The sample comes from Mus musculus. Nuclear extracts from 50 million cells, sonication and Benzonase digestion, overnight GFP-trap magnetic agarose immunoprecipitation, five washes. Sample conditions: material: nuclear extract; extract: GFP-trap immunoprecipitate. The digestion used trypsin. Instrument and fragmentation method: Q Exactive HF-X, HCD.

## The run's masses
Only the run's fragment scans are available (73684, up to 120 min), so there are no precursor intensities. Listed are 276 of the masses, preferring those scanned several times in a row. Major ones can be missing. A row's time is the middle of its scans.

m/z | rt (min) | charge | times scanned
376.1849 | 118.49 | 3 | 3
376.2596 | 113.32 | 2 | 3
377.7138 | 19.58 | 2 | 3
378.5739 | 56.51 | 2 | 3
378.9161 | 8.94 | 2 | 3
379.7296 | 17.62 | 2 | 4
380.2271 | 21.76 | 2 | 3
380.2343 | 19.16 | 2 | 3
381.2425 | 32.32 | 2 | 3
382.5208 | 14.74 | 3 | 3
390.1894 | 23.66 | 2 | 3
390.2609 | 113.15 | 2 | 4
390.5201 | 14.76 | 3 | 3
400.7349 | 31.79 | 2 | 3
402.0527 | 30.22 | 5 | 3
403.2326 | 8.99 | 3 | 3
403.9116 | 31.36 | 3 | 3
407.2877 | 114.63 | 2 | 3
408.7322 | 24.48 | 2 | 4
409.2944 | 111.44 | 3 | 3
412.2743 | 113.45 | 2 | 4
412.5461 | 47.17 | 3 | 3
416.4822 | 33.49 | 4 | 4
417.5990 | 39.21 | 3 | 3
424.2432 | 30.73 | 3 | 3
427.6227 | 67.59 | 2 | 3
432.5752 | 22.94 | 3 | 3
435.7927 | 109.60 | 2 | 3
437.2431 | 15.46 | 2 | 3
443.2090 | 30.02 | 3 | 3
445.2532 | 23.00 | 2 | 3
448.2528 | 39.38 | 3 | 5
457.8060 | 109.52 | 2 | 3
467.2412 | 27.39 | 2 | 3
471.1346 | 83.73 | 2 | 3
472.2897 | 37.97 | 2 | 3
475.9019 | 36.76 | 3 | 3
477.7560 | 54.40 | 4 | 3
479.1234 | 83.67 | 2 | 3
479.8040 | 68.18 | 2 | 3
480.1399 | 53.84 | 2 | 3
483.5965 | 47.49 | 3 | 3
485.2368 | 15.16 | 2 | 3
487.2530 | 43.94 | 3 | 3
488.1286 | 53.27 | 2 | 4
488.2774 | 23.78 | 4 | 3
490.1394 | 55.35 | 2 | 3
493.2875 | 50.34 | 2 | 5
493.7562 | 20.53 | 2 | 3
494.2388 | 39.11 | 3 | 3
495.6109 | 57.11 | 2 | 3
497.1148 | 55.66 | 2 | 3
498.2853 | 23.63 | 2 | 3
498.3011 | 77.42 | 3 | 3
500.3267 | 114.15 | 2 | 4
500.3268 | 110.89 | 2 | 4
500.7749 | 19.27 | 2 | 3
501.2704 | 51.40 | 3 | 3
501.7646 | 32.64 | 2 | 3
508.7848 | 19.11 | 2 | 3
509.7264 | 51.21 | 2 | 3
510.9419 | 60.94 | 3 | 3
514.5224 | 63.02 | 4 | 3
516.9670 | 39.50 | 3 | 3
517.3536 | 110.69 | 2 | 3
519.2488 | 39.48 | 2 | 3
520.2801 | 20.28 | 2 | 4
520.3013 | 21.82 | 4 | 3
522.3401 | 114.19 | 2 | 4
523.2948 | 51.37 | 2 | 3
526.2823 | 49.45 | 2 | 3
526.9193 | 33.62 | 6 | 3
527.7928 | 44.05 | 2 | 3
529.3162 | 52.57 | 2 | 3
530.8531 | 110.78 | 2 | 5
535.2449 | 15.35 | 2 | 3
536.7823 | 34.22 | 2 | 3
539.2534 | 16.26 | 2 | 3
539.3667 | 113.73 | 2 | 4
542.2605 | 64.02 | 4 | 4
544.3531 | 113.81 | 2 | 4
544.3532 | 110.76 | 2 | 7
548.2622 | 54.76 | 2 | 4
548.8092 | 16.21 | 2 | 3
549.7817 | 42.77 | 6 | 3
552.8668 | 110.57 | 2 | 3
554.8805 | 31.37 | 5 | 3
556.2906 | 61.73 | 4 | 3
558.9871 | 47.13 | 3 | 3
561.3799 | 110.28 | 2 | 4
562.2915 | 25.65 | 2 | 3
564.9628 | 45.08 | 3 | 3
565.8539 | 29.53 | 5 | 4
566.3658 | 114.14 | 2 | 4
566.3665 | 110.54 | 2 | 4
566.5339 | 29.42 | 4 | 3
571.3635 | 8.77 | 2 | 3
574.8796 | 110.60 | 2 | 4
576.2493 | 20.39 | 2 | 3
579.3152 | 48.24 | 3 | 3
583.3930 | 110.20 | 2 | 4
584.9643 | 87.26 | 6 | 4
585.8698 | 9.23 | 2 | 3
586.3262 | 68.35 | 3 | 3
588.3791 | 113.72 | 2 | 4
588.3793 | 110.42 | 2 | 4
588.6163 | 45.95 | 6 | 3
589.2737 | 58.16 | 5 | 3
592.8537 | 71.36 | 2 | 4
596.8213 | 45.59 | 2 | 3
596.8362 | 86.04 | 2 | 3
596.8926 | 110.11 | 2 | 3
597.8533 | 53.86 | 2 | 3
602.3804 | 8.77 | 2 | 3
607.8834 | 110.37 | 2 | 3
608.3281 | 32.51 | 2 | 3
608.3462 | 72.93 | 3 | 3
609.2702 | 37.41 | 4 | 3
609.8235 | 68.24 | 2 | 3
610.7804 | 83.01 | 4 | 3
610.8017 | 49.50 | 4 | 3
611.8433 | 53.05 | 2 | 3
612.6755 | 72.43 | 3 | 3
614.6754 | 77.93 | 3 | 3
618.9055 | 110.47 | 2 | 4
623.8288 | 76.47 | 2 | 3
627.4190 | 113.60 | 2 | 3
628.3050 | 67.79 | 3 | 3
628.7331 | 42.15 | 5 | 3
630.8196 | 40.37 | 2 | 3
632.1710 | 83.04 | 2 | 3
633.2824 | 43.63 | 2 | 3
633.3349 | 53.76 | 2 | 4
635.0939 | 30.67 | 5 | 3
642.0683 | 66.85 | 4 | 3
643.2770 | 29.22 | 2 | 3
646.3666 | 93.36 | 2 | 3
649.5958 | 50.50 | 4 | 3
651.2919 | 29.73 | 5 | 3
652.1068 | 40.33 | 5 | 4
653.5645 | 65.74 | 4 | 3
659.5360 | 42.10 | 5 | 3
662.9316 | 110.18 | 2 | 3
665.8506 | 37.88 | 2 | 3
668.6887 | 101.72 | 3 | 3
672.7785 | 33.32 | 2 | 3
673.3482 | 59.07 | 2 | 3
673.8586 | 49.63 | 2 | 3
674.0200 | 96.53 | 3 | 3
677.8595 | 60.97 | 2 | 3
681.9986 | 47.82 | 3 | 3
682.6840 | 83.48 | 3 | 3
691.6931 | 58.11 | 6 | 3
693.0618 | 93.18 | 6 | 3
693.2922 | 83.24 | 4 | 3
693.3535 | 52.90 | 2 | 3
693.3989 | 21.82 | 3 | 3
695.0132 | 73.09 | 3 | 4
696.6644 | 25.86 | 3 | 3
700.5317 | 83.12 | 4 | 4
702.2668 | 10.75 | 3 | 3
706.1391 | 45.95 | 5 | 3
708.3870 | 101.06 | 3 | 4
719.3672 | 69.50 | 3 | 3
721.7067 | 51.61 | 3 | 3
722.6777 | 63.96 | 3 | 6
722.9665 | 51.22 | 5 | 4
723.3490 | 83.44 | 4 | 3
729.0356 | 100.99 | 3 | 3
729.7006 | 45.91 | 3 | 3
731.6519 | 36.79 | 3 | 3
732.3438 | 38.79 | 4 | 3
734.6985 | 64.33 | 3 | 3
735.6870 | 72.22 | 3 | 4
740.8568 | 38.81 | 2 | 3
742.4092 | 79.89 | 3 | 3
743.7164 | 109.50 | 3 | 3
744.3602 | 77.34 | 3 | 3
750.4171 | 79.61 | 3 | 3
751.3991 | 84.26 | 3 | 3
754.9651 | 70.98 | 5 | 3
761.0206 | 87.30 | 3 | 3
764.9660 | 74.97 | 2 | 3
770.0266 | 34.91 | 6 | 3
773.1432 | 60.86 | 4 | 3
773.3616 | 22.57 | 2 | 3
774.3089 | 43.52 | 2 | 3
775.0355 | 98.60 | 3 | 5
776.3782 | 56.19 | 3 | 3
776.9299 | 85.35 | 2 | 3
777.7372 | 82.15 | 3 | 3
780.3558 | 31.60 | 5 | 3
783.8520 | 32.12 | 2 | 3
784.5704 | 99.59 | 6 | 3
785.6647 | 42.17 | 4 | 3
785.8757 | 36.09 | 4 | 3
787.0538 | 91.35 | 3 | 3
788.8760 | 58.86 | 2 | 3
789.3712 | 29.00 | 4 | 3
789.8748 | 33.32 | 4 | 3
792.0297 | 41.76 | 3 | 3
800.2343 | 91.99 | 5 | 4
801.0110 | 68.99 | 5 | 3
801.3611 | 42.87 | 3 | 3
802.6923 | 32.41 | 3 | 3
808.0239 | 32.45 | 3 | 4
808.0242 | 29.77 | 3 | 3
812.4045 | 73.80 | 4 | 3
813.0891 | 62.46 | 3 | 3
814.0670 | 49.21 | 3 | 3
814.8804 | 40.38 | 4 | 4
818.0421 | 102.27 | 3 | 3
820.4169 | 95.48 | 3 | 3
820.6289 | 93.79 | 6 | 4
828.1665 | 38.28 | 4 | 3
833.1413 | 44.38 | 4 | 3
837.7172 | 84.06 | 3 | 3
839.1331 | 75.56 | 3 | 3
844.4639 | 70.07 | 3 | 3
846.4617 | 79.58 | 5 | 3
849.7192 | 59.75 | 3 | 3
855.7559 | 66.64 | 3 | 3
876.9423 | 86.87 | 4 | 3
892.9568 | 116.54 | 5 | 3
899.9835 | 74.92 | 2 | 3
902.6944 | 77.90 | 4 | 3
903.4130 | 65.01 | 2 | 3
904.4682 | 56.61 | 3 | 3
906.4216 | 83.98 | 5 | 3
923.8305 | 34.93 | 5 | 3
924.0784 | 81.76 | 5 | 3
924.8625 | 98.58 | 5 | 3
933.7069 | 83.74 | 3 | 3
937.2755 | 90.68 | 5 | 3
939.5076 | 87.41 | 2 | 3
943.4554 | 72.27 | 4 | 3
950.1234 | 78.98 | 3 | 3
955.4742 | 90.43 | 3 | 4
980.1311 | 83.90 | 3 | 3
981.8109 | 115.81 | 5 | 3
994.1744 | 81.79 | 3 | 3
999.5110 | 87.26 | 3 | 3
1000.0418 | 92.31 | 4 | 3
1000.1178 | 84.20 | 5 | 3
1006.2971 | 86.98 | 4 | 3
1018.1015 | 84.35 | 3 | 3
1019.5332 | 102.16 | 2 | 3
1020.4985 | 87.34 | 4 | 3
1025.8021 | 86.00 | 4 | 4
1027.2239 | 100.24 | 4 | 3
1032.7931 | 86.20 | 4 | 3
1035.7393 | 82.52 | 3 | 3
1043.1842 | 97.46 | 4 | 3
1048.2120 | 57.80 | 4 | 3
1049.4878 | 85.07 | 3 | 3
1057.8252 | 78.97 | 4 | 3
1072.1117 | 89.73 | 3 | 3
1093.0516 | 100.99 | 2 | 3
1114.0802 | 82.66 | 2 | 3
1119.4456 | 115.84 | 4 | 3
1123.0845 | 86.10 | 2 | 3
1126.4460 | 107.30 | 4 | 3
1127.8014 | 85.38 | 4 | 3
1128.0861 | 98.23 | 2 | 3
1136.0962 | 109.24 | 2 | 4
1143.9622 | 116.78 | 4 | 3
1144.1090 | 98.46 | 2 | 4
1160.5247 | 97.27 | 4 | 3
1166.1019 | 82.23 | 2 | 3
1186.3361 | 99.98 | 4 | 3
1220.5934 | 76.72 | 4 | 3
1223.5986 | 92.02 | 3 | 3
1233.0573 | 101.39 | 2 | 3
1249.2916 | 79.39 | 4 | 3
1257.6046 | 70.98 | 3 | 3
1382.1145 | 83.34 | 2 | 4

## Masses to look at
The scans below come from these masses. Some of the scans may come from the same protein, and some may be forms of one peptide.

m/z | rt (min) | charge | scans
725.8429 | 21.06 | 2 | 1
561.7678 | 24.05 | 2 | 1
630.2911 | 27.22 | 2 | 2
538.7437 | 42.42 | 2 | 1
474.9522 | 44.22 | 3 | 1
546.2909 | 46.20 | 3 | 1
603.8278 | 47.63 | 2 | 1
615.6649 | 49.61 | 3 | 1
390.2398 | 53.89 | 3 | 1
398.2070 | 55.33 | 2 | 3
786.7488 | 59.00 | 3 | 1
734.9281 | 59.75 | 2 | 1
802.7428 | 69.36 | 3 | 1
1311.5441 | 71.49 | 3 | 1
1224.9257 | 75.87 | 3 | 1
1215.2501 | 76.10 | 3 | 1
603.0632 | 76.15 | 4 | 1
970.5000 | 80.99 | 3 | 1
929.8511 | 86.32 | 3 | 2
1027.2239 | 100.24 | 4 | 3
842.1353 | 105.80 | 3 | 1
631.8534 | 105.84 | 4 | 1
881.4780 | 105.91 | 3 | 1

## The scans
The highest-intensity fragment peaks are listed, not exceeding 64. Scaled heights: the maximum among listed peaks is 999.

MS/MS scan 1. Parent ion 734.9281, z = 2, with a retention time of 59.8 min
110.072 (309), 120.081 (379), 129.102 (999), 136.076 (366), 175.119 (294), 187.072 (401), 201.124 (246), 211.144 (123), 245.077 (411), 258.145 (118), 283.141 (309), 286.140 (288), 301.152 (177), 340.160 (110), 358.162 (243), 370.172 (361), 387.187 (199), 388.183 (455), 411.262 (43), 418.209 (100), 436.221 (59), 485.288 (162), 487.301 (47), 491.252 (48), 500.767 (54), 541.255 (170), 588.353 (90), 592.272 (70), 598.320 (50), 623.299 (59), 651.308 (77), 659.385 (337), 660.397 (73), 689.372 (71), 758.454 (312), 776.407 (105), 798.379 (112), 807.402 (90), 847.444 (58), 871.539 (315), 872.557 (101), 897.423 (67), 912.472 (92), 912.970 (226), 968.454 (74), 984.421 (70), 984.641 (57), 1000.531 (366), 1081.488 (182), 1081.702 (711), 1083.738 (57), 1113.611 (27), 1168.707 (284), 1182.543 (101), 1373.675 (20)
Call: [Formyl]-SGKSPILVATAVAAR
Estimated probability: 0.85
From: ATP-dependent RNA helicase DDX3X (Ddx3x, Q62167) (or a close relative)
What each peak is: 175.119 y1, 283.141 b3-H2O, 301.152 b3, 370.172 b4-H2O, 388.183 b4, 411.262 internal SPIL, 487.301 y5, 588.353 y6, 598.320 b6, 659.385 y7, 758.454 y8, 871.539 y9, 1168.707 y12

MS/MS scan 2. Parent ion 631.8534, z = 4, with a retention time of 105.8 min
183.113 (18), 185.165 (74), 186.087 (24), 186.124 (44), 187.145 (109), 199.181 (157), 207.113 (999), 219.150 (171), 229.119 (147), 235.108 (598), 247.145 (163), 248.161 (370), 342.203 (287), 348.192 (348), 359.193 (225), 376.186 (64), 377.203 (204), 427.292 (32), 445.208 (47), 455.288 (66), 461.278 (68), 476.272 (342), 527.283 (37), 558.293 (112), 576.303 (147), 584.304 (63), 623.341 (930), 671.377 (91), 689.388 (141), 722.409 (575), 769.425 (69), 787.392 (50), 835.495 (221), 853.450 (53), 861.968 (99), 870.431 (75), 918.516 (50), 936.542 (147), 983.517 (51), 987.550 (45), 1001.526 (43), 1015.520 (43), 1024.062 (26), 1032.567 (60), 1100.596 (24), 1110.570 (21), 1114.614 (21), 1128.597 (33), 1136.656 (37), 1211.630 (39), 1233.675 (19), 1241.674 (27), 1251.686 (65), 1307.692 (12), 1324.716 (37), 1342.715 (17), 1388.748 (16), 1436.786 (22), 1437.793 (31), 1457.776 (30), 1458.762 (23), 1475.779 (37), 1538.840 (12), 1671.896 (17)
Call: SFLLDLLNATGKDSLTLVFVETK
Estimated probability: 0.99
From: ATP-dependent RNA helicase DDX3X (Ddx3x, Q62167) (or a close relative)
What each peak is: 186.087 internal NA, 186.124 internal GK, 207.113 a2, 219.150 internal VF-CO, 229.119 internal LD, 235.108 b2, 247.145 internal VF, 248.161 y2, 342.203 internal LLD, 348.192 b3, 359.193 y3-H2O, 376.186 internal FVE, 377.203 y3, 427.292 internal LTLV, 455.288 internal LLDL, 461.278 b4, 476.272 y4, 558.293 b5-H2O, 576.303 b5, 623.341 y5, 671.377 b6-H2O, 689.388 b6, 722.409 y6, 769.425 y14^2+, 835.495 y7, 853.450 y16-NH3^2+, 861.968 y16^2+, 918.516 y17^2+, 936.542 y8, 987.550 b9, 1024.062 y19-NH3^2+, 1032.567 y19^2+, 1128.597 b11-NH3, 1136.656 y10, 1233.675 y11-H2O, 1251.686 y11, 1388.748 b13, 1457.776 b14-H2O, 1458.762 b14-NH3, 1475.779 b14, 1671.896 b16-H2O

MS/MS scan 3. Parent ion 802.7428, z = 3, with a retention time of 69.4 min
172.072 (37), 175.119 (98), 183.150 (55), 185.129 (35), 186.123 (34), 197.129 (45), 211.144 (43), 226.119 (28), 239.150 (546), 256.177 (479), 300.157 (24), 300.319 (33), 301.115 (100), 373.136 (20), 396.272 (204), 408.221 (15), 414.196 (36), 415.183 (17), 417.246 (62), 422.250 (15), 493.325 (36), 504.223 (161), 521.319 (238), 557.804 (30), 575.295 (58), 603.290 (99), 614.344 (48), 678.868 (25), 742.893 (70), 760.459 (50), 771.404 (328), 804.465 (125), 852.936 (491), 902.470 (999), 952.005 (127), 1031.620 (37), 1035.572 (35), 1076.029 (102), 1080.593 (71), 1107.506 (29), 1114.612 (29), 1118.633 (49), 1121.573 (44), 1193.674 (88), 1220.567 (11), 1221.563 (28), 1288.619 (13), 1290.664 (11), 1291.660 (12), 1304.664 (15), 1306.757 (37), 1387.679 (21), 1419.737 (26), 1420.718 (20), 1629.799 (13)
Call: VRPC[Trioxidation]VVYGGAEIGQQIRDLER
Estimated probability: 0.90
From: ATP-dependent RNA helicase DDX3X (Ddx3x, Q62167)
What each peak is: 175.119 y1, 239.150 b2-NH3, 256.177 b2, 300.157 internal EIG, 417.246 y3, 504.223 b4, 557.804 y9^2+, 575.295 a5, 603.290 b5, 614.344 y10^2+, 678.868 y11^2+, 742.893 y13^2+, 771.404 y14^2+, 852.936 y15^2+, 902.470 y16^2+, 952.005 y17^2+, 1076.029 y19^2+

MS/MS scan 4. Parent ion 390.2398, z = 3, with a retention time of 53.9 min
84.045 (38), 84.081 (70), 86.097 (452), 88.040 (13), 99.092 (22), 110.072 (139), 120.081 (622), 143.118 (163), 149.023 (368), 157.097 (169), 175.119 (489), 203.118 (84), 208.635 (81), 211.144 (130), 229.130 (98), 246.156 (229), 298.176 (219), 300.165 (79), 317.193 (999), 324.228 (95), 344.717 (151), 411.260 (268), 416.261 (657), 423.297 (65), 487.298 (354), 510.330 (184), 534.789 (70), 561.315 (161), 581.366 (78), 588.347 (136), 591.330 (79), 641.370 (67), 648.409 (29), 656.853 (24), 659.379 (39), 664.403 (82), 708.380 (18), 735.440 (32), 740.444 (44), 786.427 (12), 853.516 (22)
Relative to scan 1, this peptide measures about 300.14 Da lighter. The peaks in common include scan 1's y1, y5, y6 and y7. Moved by the same mass: scan 1's b6 to 298.176 (b3 here).
Call: SPILVATAVAAR
Estimated probability: 0.99
From: ATP-dependent RNA helicase DDX3X (Ddx3x, Q62167) (or a close relative)
What each peak is: 86.097 Imm-L/I, 157.097 a2, 175.119 y1, 208.635 y4^2+, 211.144 internal PI, 229.130 y2-NH3, 246.156 y2, 298.176 b3, 300.165 y3-NH3, 317.193 y3, 324.228 internal PIL, 411.260 b4, 416.261 y4, 423.297 internal PILV, 487.298 y5, 510.330 b5, 581.366 b6, 588.347 y6, 641.370 y7-H2O, 659.379 y7, 664.403 b7-H2O, 735.440 b8-H2O, 740.444 y8-H2O

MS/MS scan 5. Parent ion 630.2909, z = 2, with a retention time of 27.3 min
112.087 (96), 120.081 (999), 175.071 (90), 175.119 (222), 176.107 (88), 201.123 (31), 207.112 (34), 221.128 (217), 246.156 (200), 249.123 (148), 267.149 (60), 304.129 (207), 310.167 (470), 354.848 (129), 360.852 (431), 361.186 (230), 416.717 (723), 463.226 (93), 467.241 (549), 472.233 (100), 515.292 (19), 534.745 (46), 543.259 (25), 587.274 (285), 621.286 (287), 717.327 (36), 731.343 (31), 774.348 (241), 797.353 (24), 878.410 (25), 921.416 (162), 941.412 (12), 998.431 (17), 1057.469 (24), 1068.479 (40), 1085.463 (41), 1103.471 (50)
Call: SSFFGDRGSGSR
Estimated probability: 0.99
From: ATP-dependent RNA helicase DDX3X (Ddx3x, Q62167)
What each peak is: 112.087 Imm-R-NH3, 120.081 Imm-F, 175.071 b2, 175.119 y1, 304.129 b3-H2O, 310.167 y6^2+, 463.226 y5, 534.745 y10-NH3^2+, 543.259 y10^2+, 621.286 parent-H2O^2+, 717.327 y7-NH3, 774.348 y8-NH3, 797.353 b7, 921.416 y9-NH3, 941.412 b9, 998.431 b10, 1057.469 a11, 1068.479 y10-NH3, 1085.463 b11

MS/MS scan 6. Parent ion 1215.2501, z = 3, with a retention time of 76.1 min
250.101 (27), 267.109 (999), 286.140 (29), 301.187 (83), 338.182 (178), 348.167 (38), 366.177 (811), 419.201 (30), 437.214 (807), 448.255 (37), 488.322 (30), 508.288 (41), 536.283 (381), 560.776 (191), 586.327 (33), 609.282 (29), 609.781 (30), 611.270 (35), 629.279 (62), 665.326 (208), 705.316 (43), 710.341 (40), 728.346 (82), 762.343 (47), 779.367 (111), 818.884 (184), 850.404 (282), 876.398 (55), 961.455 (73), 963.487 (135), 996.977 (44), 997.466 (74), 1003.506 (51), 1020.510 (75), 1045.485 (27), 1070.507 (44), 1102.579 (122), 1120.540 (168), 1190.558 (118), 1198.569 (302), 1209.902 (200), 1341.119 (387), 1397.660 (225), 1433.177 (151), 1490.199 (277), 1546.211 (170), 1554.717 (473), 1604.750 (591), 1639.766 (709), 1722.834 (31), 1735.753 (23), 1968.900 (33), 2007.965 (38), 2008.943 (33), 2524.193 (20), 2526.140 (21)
Call: [Acetyl]-SHVAVENALGLDQQFAGLDLNSSDNQSGGSTASRR
Estimated probability: 0.99
From: a variant or close relative of ATP-dependent RNA helicase DDX3X (Ddx3x, Q62167)
What each peak is: 267.109 b2, 286.140 internal GLD, 338.182 a3, 348.167 b3-H2O, 366.177 b3, 419.201 b4-H2O, 437.214 b4, 508.288 a5, 536.283 b5, 560.776 y11^2+, 609.282 y12-H2O^2+, 609.781 y12-NH3^2+, 665.326 b6, 705.316 y14^2+, 762.343 y15^2+, 779.367 b7, 818.884 y16^2+, 850.404 b8, 876.398 y17^2+, 961.455 y19^2+, 963.487 b9, 996.977 y20^2+, 1020.510 b10, 1070.507 y21^2+, 1120.540 y11, 1198.569 y23^2+, 1341.119 y26^2+, 1397.660 y27^2+, 1433.177 y28^2+, 1490.199 y29^2+, 1546.211 y30-NH3^2+, 1554.717 y30^2+, 1604.750 b32-H2O^2+, 1639.766 y32^2+, 1722.834 b16, 2007.965 b19, 2524.193 b24

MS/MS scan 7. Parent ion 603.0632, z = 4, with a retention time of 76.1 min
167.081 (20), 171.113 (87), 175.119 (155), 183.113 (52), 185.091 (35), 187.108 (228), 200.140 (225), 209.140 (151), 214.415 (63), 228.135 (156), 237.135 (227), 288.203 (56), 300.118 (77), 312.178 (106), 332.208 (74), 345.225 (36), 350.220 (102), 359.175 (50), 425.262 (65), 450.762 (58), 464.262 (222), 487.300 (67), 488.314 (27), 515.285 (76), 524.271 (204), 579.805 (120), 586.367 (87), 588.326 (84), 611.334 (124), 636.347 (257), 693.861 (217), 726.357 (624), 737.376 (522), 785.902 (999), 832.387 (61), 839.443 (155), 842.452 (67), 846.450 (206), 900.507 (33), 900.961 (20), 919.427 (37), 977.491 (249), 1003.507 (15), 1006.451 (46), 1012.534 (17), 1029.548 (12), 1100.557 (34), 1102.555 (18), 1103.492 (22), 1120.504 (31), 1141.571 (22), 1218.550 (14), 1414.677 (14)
Call: HVINFDLPSDIEEYVHRIGR
Estimated probability: 0.99
From: ATP-dependent RNA helicase DDX3X (Ddx3x, Q62167) (or a close relative)
What each peak is: 167.081 internal PS-H2O, 171.113 internal IG, 175.119 y1, 185.091 internal PS, 209.140 a2, 237.135 b2, 300.118 internal PSD, 332.208 b3-H2O, 345.225 y3, 350.220 b3, 450.762 y7^2+, 464.262 b4, 515.285 y8^2+, 524.271 y13^3+, 579.805 y9^2+, 611.334 b5, 636.347 y10^2+, 693.861 y11^2+, 726.357 b6, 737.376 y12^2+, 785.902 y13^2+, 839.443 b7, 842.452 y14^2+, 1012.534 y8-NH3, 1141.571 y9-NH3
Probable co-eluting peptide: NLMEMVAQLR, 2+, precursor 602.81. Ions: 228.135 b2, 288.203 y2, 359.175 b3, 487.300 y4, 586.367 y5, 846.450 y7, 977.491 y8

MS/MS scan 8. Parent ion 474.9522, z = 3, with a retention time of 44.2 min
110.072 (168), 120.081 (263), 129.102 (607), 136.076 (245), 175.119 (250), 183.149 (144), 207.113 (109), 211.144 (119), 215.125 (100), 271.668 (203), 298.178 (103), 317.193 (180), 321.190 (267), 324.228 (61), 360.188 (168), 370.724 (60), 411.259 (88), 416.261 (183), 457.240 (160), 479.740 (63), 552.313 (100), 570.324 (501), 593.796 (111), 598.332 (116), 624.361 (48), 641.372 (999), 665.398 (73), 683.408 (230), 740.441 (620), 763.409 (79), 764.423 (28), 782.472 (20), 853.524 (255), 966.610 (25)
Relative to scan 4, the neutral mass is about 254.14 Da heavier. Recurring here: that scan's y1, y3 and y4.
Call: SGKSPILVAT[Dehydrated]AVAAR
Estimated probability: 0.85
From: ATP-dependent RNA helicase DDX3X (Ddx3x, Q62167) (or a close relative)
What each peak is: 175.119 y1, 183.149 internal PI-CO, 211.144 internal PI, 298.178 internal SPI, 317.193 y3, 321.190 y7^2+, 324.228 internal PIL, 360.188 b4, 370.724 y8^2+, 411.259 internal SPIL, 416.261 y4, 457.240 b5, 552.313 b6-H2O, 570.324 b6, 641.372 y7, 665.398 b7-H2O, 683.408 b7, 740.441 y8, 782.472 b8, 966.610 y10

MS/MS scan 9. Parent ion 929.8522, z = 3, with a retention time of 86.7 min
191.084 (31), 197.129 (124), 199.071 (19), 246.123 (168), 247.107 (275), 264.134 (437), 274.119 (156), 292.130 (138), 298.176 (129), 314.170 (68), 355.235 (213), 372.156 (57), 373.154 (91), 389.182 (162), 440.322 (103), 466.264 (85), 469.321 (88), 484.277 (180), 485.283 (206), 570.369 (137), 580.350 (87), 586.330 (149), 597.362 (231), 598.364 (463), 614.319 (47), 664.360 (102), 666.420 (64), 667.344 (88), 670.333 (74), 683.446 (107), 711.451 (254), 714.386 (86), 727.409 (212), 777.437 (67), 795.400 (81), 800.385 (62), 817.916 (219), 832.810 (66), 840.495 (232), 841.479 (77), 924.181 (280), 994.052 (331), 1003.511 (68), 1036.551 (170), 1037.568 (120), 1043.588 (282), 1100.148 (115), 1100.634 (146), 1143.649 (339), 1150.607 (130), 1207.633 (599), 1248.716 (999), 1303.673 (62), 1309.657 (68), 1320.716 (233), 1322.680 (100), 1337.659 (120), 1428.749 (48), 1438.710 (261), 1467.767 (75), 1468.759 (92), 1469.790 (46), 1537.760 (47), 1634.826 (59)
Call: QYPISLVLAPTRELAVQIYEEARK
Estimated probability: 0.90
From: ATP-dependent RNA helicase DDX3X (Ddx3x, Q62167) (or a close relative)
What each peak is: 264.134 a2, 274.119 b2-H2O, 292.130 b2, 298.176 internal PIS, 314.170 internal ELA, 372.156 b3-NH3, 389.182 b3, 485.283 y4-H2O, 614.319 y5-H2O, 795.400 y6, 832.810 y22^3+, 924.181 parent-NH3^3+, 994.052 y17^2+, 1036.551 y8, 1043.588 y18^2+, 1143.649 y20^2+, 1248.716 y22^2+

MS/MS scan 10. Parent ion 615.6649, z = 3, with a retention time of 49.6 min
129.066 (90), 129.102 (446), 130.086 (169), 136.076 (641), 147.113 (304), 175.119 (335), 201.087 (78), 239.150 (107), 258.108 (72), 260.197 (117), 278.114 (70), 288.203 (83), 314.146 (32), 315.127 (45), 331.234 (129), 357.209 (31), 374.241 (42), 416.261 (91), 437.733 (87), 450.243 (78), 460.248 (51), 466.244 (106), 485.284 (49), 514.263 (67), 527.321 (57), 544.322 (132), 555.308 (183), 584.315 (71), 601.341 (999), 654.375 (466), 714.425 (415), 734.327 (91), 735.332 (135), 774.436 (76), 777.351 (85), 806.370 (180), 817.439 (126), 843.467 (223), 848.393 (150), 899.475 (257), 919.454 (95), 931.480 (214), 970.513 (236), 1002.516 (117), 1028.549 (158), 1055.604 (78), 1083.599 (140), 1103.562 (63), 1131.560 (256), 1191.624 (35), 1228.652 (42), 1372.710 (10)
Call: VRPCVVYGGAEIGQQIR
Estimated probability: 0.99
From: ATP-dependent RNA helicase DDX3X (Ddx3x, Q62167)
What each peak is: 129.066 internal GA, 136.076 Imm-Y, 175.119 y1, 201.087 internal AE, 239.150 b2-NH3, 258.108 internal GAE, 278.114 internal YGG, 288.203 y2, 314.146 internal GQQ, 315.127 internal GGAE, 416.261 y3, 437.733 b8^2+, 466.244 b9^2+, 544.322 y4, 555.308 b5, 584.315 y5-NH3, 601.341 y5, 654.375 b6, 714.425 y6, 817.439 b7, 843.467 y7, 931.480 b9, 1002.516 b10, 1028.549 y10, 1103.562 a11, 1131.560 b11, 1372.710 y13-NH3

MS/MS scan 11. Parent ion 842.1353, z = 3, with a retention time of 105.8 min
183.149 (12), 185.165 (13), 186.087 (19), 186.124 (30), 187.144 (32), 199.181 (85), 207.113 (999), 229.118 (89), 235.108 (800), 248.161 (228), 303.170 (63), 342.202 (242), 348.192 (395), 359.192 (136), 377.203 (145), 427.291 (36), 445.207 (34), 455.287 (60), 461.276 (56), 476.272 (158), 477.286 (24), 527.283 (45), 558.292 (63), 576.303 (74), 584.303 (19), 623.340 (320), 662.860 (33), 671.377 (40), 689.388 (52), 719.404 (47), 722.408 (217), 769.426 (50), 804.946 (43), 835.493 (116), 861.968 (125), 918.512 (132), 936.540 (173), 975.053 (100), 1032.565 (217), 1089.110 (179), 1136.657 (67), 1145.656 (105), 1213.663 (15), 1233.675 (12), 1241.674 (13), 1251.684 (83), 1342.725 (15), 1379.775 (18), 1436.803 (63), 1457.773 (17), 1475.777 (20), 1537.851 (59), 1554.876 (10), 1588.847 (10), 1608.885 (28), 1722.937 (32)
Same neutral mass as scan 2, in a different charge state and at about the same time. The peaks in common include that scan's y7, y8, y10, y11, y14^2+, y16^2+, y17^2+ and y19^2+.
Call: SFLLDLLNATGKDSLTLVFVETK
Estimated probability: 0.99
From: ATP-dependent RNA helicase DDX3X (Ddx3x, Q62167) (or a close relative)
What each peak is: 186.087 internal NA, 186.124 internal GK, 207.113 a2, 229.118 internal LD, 235.108 b2, 248.161 y2, 303.170 y5-H2O^2+, 342.202 internal LLD, 348.192 b3, 359.192 y3-H2O, 377.203 y3, 427.291 internal LTLV, 455.287 internal LLDL, 461.276 b4, 476.272 y4, 558.292 b5-H2O, 576.303 b5, 623.340 y5, 671.377 b6-H2O, 689.388 b6, 722.408 y6, 769.426 y14^2+, 804.946 y15^2+, 835.493 y7, 861.968 y16^2+, 918.512 y17^2+, 936.540 y8, 975.053 y18^2+, 1032.565 y19^2+, 1089.110 y20^2+, 1136.657 y10, 1145.656 y21^2+, 1233.675 y11-H2O, 1251.684 y11, 1379.775 y12, 1436.803 y13, 1457.773 b14-H2O, 1475.777 b14, 1537.851 y14, 1588.847 b15, 1608.885 y15, 1722.937 y16

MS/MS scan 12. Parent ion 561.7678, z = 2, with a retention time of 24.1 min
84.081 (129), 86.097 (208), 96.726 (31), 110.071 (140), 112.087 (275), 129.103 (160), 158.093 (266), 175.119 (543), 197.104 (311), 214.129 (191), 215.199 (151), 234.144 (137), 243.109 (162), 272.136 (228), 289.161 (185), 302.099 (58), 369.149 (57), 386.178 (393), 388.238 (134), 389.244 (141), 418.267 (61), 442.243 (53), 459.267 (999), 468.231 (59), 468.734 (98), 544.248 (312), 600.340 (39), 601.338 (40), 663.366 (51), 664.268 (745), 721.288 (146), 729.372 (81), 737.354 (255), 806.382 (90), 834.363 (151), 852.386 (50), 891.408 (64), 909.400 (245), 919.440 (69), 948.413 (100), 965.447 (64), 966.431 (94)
Call: GRGDYDGIGGR
Estimated probability: 0.99
From: ATP-dependent RNA helicase DDX3X (Ddx3x, Q62167)
What each peak is: 86.097 Imm-L/I, 112.087 Imm-R-NH3, 158.093 y1-NH3, 175.119 y1, 197.104 b2-NH3, 214.129 b2, 272.136 y3-NH3, 289.161 y3, 369.149 b4-NH3, 386.178 b4, 442.243 y5-NH3, 459.267 y5, 664.268 b6, 721.288 b7, 737.354 y7, 806.382 a8, 834.363 b8, 852.386 y8, 891.408 b9, 909.400 y9, 948.413 b10

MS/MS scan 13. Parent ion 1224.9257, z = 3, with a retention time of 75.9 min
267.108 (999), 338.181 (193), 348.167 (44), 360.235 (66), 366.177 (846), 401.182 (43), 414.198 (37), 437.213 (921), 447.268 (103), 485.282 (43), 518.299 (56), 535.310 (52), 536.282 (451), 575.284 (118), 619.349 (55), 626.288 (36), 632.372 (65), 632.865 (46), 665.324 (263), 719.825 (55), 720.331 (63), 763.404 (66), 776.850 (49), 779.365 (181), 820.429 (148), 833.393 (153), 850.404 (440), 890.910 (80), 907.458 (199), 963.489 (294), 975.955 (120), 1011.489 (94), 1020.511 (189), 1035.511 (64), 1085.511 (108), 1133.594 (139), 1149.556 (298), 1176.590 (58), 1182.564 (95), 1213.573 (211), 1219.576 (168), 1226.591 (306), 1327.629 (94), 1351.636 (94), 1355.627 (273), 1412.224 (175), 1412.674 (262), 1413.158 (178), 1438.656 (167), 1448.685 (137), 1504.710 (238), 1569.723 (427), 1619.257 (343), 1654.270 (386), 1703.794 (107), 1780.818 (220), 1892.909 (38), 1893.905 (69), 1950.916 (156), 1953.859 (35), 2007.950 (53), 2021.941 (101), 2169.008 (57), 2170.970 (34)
Call: [Acetyl]-SHVAVENALGLDQQFAGLDLNSSDNQSGGSTASKGR
Estimated probability: 0.99
From: ATP-dependent RNA helicase DDX3X (Ddx3x, Q62167)
What each peak is: 267.108 b2, 338.181 a3, 348.167 b3-H2O, 360.235 y3, 366.177 b3, 414.198 internal AVEN, 437.213 b4, 447.268 y4, 518.299 y5, 536.282 b5, 575.284 y12^2+, 619.349 y6, 665.324 b6, 719.825 y15^2+, 720.331 y15^2+ isotope, 763.404 y8, 776.850 y16^2+, 779.365 b7, 820.429 y9, 833.393 y17^2+, 850.404 b8, 890.910 y18^2+, 907.458 y10, 963.489 b9, 975.955 y20^2+, 1011.489 y21^2+, 1020.511 b10, 1035.511 y11, 1133.594 b11, 1149.556 y12, 1351.636 y14, 1355.627 y27^2+, 1438.656 y15, 1569.723 b31-NH3^2+, 1654.270 y33^2+, 1780.818 y18, 1893.905 y19, 1950.916 y20, 2007.950 b19, 2021.941 y21, 2169.008 y22

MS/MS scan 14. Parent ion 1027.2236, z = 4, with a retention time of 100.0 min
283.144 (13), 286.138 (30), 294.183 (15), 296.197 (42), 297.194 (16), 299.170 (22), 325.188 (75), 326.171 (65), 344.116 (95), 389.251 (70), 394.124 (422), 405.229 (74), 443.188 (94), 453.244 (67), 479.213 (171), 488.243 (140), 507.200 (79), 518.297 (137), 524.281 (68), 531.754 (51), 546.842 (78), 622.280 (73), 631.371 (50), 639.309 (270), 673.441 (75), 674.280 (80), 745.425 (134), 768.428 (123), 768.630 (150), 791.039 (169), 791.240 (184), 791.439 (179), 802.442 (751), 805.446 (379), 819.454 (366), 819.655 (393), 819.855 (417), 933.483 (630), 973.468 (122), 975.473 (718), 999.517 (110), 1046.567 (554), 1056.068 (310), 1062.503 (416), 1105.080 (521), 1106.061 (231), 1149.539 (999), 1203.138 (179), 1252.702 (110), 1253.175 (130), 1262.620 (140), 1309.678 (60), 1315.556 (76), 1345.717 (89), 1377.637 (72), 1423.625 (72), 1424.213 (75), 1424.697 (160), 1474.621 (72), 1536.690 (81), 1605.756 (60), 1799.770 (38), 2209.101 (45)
Call: YDDIPVEATGNNCPPHIESFSDVEMGEIIMGNIELTR
Estimated probability: 0.90
From: ATP-dependent RNA helicase DDX3X (Ddx3x, Q62167) (or a close relative)
What each peak is: 326.171 internal DIP, 389.251 y3, 394.124 b3, 518.297 y4, 745.425 y6, 802.442 y7, 933.483 y8, 1046.567 y9, 1062.503 y19-NH3^2+, 1345.717 y12

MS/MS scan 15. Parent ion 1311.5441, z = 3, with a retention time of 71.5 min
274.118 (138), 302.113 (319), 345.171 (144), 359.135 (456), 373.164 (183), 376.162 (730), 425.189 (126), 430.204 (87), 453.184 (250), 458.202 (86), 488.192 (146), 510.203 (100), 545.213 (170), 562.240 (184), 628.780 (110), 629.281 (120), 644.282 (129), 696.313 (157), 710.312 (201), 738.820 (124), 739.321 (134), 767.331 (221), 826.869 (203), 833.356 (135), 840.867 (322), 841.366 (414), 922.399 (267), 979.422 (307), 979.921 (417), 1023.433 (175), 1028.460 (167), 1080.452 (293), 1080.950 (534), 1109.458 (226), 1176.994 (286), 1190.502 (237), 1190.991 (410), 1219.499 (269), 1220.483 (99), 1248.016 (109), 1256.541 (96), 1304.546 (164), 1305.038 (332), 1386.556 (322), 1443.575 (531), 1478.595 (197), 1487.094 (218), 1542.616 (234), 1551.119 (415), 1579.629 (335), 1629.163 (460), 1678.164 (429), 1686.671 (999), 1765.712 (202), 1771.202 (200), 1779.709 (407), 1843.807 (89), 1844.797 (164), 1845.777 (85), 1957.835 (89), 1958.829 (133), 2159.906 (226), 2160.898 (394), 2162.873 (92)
Call: SGGGGHGGSR[Methyl]GFGGGGYGGFYNSDGYGGNYNSQGVDWWGN
Estimated probability: 0.35
From: ATP-dependent RNA helicase DDX3X (Ddx3x, Q62167), if the peptide is right
What each peak is: 359.135 y3-NH3, 376.162 y3, 425.189 a6, 453.184 b6, 458.202 internal GVDW, 488.192 internal DWW, 510.203 b7, 545.213 y4-NH3, 562.240 y4, 628.780 b16^2+, 629.281 b16^2+ isotope, 710.312 b17^2+, 738.820 b18^2+, 739.321 b18^2+ isotope, 767.331 b19^2+, 833.356 y7, 840.867 b20^2+, 841.366 b20^2+ isotope, 922.399 b21^2+, 979.422 b22^2+, 979.921 b22^2+ isotope, 1028.460 b12, 1080.452 b24^2+, 1080.950 b24^2+ isotope, 1190.502 b26^2+, 1256.541 b16, 1304.546 b29^2+, 1305.038 b29^2+ isotope, 1478.595 y13-H2O, 1843.807 b21, 1844.797 b21 isotope, 1957.835 b22, 1958.829 b22 isotope, 2159.906 b24, 2160.898 b24 isotope

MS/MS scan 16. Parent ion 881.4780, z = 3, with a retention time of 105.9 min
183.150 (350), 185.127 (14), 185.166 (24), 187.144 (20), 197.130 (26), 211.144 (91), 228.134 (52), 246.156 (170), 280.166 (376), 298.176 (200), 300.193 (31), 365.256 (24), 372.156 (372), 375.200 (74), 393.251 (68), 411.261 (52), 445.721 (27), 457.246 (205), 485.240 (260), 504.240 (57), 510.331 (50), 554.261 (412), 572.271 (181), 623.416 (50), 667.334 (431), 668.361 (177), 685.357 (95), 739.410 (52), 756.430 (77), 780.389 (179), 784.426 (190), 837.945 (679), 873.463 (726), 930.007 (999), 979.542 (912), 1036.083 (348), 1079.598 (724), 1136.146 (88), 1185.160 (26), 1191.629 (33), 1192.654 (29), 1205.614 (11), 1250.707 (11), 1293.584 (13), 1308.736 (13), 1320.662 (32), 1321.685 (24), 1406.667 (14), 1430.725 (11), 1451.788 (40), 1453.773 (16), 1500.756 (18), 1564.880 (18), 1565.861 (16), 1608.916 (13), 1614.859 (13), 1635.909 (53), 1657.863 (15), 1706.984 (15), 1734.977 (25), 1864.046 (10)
Call: [Gln->pyro-Glu]-QYPISLVLAPTRELAVQIYEEAR
Estimated probability: 0.99
From: ATP-dependent RNA helicase DDX3X (Ddx3x, Q62167) (or a close relative)
What each peak is: 183.150 internal PI-CO, 185.127 internal LA, 211.144 internal PI, 228.134 internal VQ, 246.156 y2, 280.166 internal PIS-H2O, 298.176 internal PIS, 300.193 internal SLV, 372.156 b3, 375.200 y3, 411.261 internal PISL, 445.721 y7-H2O^2+, 457.246 a4, 485.240 b4, 504.240 y4, 510.331 internal PISLV, 554.261 b5-H2O, 572.271 b5, 623.416 internal PISLVL, 685.357 b6, 756.430 a7, 780.389 y6, 784.426 b7, 837.945 y14^2+, 873.463 y15^2+, 930.007 y16^2+, 979.542 y17^2+, 1036.083 y18^2+, 1079.598 y19^2+, 1136.146 y20^2+, 1191.629 y10, 1451.788 b13, 1564.880 b14, 1635.909 b15, 1657.863 y14-NH3, 1706.984 a16, 1734.977 b16

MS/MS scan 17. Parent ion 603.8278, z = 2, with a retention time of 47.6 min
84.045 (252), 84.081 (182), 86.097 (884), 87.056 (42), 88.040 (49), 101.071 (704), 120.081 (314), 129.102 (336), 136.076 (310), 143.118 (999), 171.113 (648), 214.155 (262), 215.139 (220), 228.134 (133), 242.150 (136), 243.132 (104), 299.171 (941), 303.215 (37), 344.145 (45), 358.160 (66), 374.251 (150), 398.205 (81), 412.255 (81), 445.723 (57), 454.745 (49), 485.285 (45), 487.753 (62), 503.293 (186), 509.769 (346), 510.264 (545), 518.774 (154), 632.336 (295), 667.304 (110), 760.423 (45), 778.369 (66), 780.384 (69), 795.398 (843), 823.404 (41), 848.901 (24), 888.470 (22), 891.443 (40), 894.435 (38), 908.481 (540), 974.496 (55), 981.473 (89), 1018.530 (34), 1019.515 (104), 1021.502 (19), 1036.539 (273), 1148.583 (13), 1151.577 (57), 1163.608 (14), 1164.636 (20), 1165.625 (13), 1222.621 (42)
Call: AVQIYEEARK
Estimated probability: 0.99
From: ATP-dependent RNA helicase DDX3X (Ddx3x, Q62167) (or a close relative)
What each peak is: 84.045 Imm-E-H2O, 84.081 Imm-K-NH3, 86.097 Imm-L/I, 101.071 Imm-Q, 129.102 y1-H2O, 136.076 Imm-Y, 143.118 a2, 171.113 b2, 214.155 internal QI-CO, 228.134 internal VQ, 242.150 internal QI, 299.171 b3, 303.215 y2, 374.251 y3, 398.205 y6^2+, 412.255 b4, 454.745 y7^2+, 485.285 y4-H2O, 503.293 y4, 509.769 y8-H2O^2+, 510.264 y8-NH3^2+, 518.774 y8^2+, 632.336 y5, 778.369 y6-NH3, 795.398 y6, 908.481 y7, 1018.530 y8-H2O, 1019.515 y8-NH3, 1036.539 y8

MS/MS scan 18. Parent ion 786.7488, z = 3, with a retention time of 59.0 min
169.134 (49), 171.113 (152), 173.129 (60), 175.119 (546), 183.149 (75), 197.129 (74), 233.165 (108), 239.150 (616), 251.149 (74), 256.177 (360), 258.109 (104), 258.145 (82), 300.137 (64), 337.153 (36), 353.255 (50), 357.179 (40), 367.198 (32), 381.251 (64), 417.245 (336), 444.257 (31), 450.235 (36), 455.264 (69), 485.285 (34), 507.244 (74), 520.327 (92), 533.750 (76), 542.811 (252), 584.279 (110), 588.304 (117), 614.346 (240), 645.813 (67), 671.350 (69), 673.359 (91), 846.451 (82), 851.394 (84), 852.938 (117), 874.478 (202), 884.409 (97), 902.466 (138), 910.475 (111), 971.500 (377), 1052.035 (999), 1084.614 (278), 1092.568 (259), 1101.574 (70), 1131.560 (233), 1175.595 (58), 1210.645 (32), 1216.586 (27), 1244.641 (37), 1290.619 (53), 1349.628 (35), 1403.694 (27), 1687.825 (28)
Against scan 3, the neutral mass is about 47.98 Da lighter. Shared peaks include scan 3's b2, y1, y3, y10^2+, y15^2+ and y16^2+. Moved by the same mass, divided by the ion's charge: that scan's y19^2+ to 1052.035.
Call: VRPCVVYGGAEIGQQIRDLER
Estimated probability: 0.90
From: ATP-dependent RNA helicase DDX3X (Ddx3x, Q62167)
What each peak is: 171.113 internal IG, 175.119 y1, 239.150 b2-NH3, 256.177 b2, 258.109 internal GAE, 300.137 internal PCV, 417.245 y3, 614.346 y10^2+, 671.350 y5-NH3, 852.938 y15^2+, 902.466 y16^2+, 971.500 b18^2+, 1052.035 y19^2+, 1092.568 b20^2+, 1131.560 b11, 1210.645 y10-NH3, 1244.641 b12, 1687.825 y15-NH3

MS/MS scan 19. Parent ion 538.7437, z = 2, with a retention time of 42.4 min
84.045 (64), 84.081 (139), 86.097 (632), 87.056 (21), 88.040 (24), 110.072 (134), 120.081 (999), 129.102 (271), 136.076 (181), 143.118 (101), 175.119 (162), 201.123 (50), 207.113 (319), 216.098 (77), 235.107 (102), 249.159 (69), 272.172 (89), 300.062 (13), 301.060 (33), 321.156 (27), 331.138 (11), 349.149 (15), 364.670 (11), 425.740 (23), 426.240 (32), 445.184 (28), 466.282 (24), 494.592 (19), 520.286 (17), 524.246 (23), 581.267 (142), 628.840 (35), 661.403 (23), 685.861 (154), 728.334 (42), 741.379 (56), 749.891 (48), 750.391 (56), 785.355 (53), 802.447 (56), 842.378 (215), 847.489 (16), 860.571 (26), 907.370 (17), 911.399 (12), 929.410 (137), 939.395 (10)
Call: FSGGFGARDY
Estimated probability: 0.99
From: ATP-dependent RNA helicase DDX3X (Ddx3x, Q62167) (or a close relative)
What each peak is: 88.040 Imm-D, 120.081 Imm-F, 136.076 Imm-Y, 207.113 a2, 235.107 b2, 321.156 a4, 331.138 b4-H2O, 349.149 b4, 364.670 y6^2+, 524.246 y4, 581.267 y5, 728.334 y6, 785.355 y7, 842.378 y8, 911.399 y9-H2O, 929.410 y9

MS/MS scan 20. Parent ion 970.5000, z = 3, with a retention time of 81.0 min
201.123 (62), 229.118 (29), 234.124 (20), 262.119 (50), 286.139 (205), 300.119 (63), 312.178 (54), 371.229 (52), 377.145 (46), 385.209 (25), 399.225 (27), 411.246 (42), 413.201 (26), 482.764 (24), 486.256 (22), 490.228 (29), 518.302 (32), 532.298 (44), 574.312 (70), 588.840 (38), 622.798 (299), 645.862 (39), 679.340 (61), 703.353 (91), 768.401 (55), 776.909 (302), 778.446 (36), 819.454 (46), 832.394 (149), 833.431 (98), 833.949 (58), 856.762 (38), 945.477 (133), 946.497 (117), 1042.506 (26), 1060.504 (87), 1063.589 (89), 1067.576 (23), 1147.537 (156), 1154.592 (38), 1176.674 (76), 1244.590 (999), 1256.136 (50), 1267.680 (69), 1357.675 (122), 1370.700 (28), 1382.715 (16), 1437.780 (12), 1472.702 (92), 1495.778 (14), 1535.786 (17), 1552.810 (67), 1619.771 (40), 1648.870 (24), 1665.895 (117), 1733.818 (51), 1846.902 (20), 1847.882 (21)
Call: GLDISNVKHVINFDLPSDIEEYVHR
Estimated probability: 0.99
From: ATP-dependent RNA helicase DDX3X (Ddx3x, Q62167) (or a close relative)
What each peak is: 201.123 internal IS, 229.118 internal LD, 234.124 internal NF-CO, 262.119 internal NF, 286.139 b3, 300.119 internal PSD, 312.178 y2, 371.229 a4, 377.145 internal NFD, 399.225 b4, 411.246 y3, 413.201 internal DLPS, 482.764 b9^2+, 486.256 b5, 490.228 internal INFD, 532.298 b10^2+, 574.312 y4, 588.840 b11^2+, 622.798 y10^2+, 645.862 b12^2+, 679.340 y11^2+, 703.353 y5, 768.401 b14-NH3^2+, 776.909 b14^2+, 832.394 y6, 945.477 y7, 1060.504 y8, 1063.589 b10, 1147.537 y9, 1176.674 b11, 1244.590 y10, 1256.136 y21^2+, 1357.675 y11, 1437.780 b13, 1472.702 y12, 1535.786 b14-NH3, 1552.810 b14, 1619.771 y13, 1648.870 b15-NH3, 1665.895 b15, 1733.818 y14, 1846.902 y15

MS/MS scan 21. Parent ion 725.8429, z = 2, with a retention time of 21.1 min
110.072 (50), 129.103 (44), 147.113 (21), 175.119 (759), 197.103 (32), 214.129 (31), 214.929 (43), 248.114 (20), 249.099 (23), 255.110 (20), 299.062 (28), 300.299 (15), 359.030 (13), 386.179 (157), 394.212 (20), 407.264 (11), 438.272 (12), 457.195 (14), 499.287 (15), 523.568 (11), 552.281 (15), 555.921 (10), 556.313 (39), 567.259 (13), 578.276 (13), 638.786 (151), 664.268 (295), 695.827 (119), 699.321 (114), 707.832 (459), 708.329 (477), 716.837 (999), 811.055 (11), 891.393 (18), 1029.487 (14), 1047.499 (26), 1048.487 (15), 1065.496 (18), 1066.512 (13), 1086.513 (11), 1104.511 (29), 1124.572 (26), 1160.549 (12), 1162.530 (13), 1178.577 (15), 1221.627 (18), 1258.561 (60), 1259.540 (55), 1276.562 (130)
Against scan 12, this peptide measures about 328.15 Da heavier. The peaks in common include scan 12's b2, b4, b6, b9 and y1. Moved by the same mass: scan 12's b10 to 1276.562 (b13 here), y7 to 1065.496 (y10 here).
Call: GRGDYDGIGGRGDR
Estimated probability: 0.90
From: ATP-dependent RNA helicase DDX3X (Ddx3x, Q62167)
What each peak is: 175.119 y1, 197.103 b2-NH3, 214.129 b2, 386.179 b4, 394.212 y8^2+, 638.786 b13^2+, 664.268 b6, 716.837 parent-H2O^2+, 891.393 b9, 1047.499 y10-H2O, 1048.487 y10-NH3, 1065.496 y10, 1086.513 b11-H2O, 1104.511 b11, 1162.530 y11-H2O, 1258.561 b13-H2O, 1259.540 b13-NH3, 1276.562 b13

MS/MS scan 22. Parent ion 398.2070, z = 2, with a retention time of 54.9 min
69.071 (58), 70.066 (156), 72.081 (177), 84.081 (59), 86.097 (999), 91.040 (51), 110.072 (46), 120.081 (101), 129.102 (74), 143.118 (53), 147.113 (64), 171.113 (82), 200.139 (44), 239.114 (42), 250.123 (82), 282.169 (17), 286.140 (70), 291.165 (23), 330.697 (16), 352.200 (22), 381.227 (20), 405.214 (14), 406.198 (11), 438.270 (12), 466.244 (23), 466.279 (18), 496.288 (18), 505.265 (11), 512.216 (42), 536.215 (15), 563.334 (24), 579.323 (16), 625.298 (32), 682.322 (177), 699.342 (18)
Call: IGLDFCK
Estimated probability: 0.99
From: ATP-dependent RNA helicase DDX3X (Ddx3x, Q62167) (or a close relative)
What each peak is: 84.081 Imm-K-NH3, 86.097 Imm-L/I, 120.081 Imm-F, 129.102 y1-H2O, 143.118 a2, 147.113 y1, 171.113 b2, 250.123 y2, 286.140 internal GLD, 512.216 y4, 625.298 y5, 682.322 y6

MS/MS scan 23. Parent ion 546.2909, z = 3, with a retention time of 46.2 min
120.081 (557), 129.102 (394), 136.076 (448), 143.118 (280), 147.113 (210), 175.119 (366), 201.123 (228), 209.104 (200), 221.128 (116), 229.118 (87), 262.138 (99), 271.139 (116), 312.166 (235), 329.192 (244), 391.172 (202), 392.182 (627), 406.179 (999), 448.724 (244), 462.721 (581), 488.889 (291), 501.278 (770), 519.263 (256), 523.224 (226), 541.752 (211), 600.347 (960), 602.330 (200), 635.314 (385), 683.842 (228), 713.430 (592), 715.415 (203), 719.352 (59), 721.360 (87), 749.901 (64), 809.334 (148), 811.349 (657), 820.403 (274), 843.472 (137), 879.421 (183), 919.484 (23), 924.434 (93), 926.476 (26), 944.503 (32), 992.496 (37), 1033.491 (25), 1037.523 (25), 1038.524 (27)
Call: DLERGCHLLVATPGR
Estimated probability: 0.99
From: ATP-dependent RNA helicase DDX3X (Ddx3x, Q62167) (or a close relative)
What each peak is: 175.119 y1, 201.123 a2, 229.118 b2, 312.166 y3-NH3, 329.192 y3, 406.179 b7^2+, 462.721 b8^2+, 501.278 y5, 519.263 b9^2+, 600.347 y6, 713.430 y7, 811.349 b7, 924.434 b8, 1037.523 b9, 1038.524 b9 isotope

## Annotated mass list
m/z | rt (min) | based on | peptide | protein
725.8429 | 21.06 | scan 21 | GRGDYDGIGGRGDR | Ddx3x
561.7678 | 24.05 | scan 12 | GRGDYDGIGGR | Ddx3x
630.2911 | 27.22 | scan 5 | SSFFGDRGSGSR | Ddx3x
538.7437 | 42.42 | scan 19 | FSGGFGARDY | Ddx3x (or a close relative)
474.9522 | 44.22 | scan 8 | SGKSPILVAT[Dehydrated]AVAAR | Ddx3x (or a close relative)
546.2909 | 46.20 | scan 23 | DLERGCHLLVATPGR | Ddx3x (or a close relative)
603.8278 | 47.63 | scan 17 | AVQIYEEARK | Ddx3x (or a close relative)
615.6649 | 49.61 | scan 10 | VRPCVVYGGAEIGQQIR | Ddx3x
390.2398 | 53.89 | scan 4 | SPILVATAVAAR | Ddx3x (or a close relative)
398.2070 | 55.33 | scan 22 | IGLDFCK | Ddx3x (or a close relative)
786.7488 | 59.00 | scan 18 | VRPCVVYGGAEIGQQIRDLER | Ddx3x
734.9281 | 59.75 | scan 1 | [Formyl]-SGKSPILVATAVAAR | Ddx3x (or a close relative)
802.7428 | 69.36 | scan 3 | VRPC[Trioxidation]VVYGGAEIGQQIRDLER | Ddx3x
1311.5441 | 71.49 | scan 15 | SGGGGHGGSR[Methyl]GFGGGGYGGFYNSDGYGGNYNSQGVDWWGN (only a guess) | Ddx3x, if the peptide is right
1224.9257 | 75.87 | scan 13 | [Acetyl]-SHVAVENALGLDQQFAGLDLNSSDNQSGGSTASKGR | Ddx3x
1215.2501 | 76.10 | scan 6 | [Acetyl]-SHVAVENALGLDQQFAGLDLNSSDNQSGGSTASRR | a variant or close relative of Ddx3x
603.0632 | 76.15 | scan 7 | HVINFDLPSDIEEYVHRIGR | Ddx3x (or a close relative)
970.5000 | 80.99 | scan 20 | GLDISNVKHVINFDLPSDIEEYVHR | Ddx3x (or a close relative)
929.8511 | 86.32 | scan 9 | QYPISLVLAPTRELAVQIYEEARK | Ddx3x (or a close relative)
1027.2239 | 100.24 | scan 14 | YDDIPVEATGNNCPPHIESFSDVEMGEIIMGNIELTR | Ddx3x (or a close relative)
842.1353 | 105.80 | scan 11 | SFLLDLLNATGKDSLTLVFVETK | Ddx3x (or a close relative)
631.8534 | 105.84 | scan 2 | SFLLDLLNATGKDSLTLVFVETK | Ddx3x (or a close relative)
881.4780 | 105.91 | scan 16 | [Gln->pyro-Glu]-QYPISLVLAPTRELAVQIYEEAR | Ddx3x (or a close relative)

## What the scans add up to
- Scans 1, 2, 3, 4, 5, 6, 7, 8, 9, 10, 11, 12, 13, 14, 16, 17, 18, 19, 20, 21, 22 and 23: 19 peptides of ATP-dependent RNA helicase DDX3X (Ddx3x, Q62167) or of its close relatives. Scan 15 may belong here too.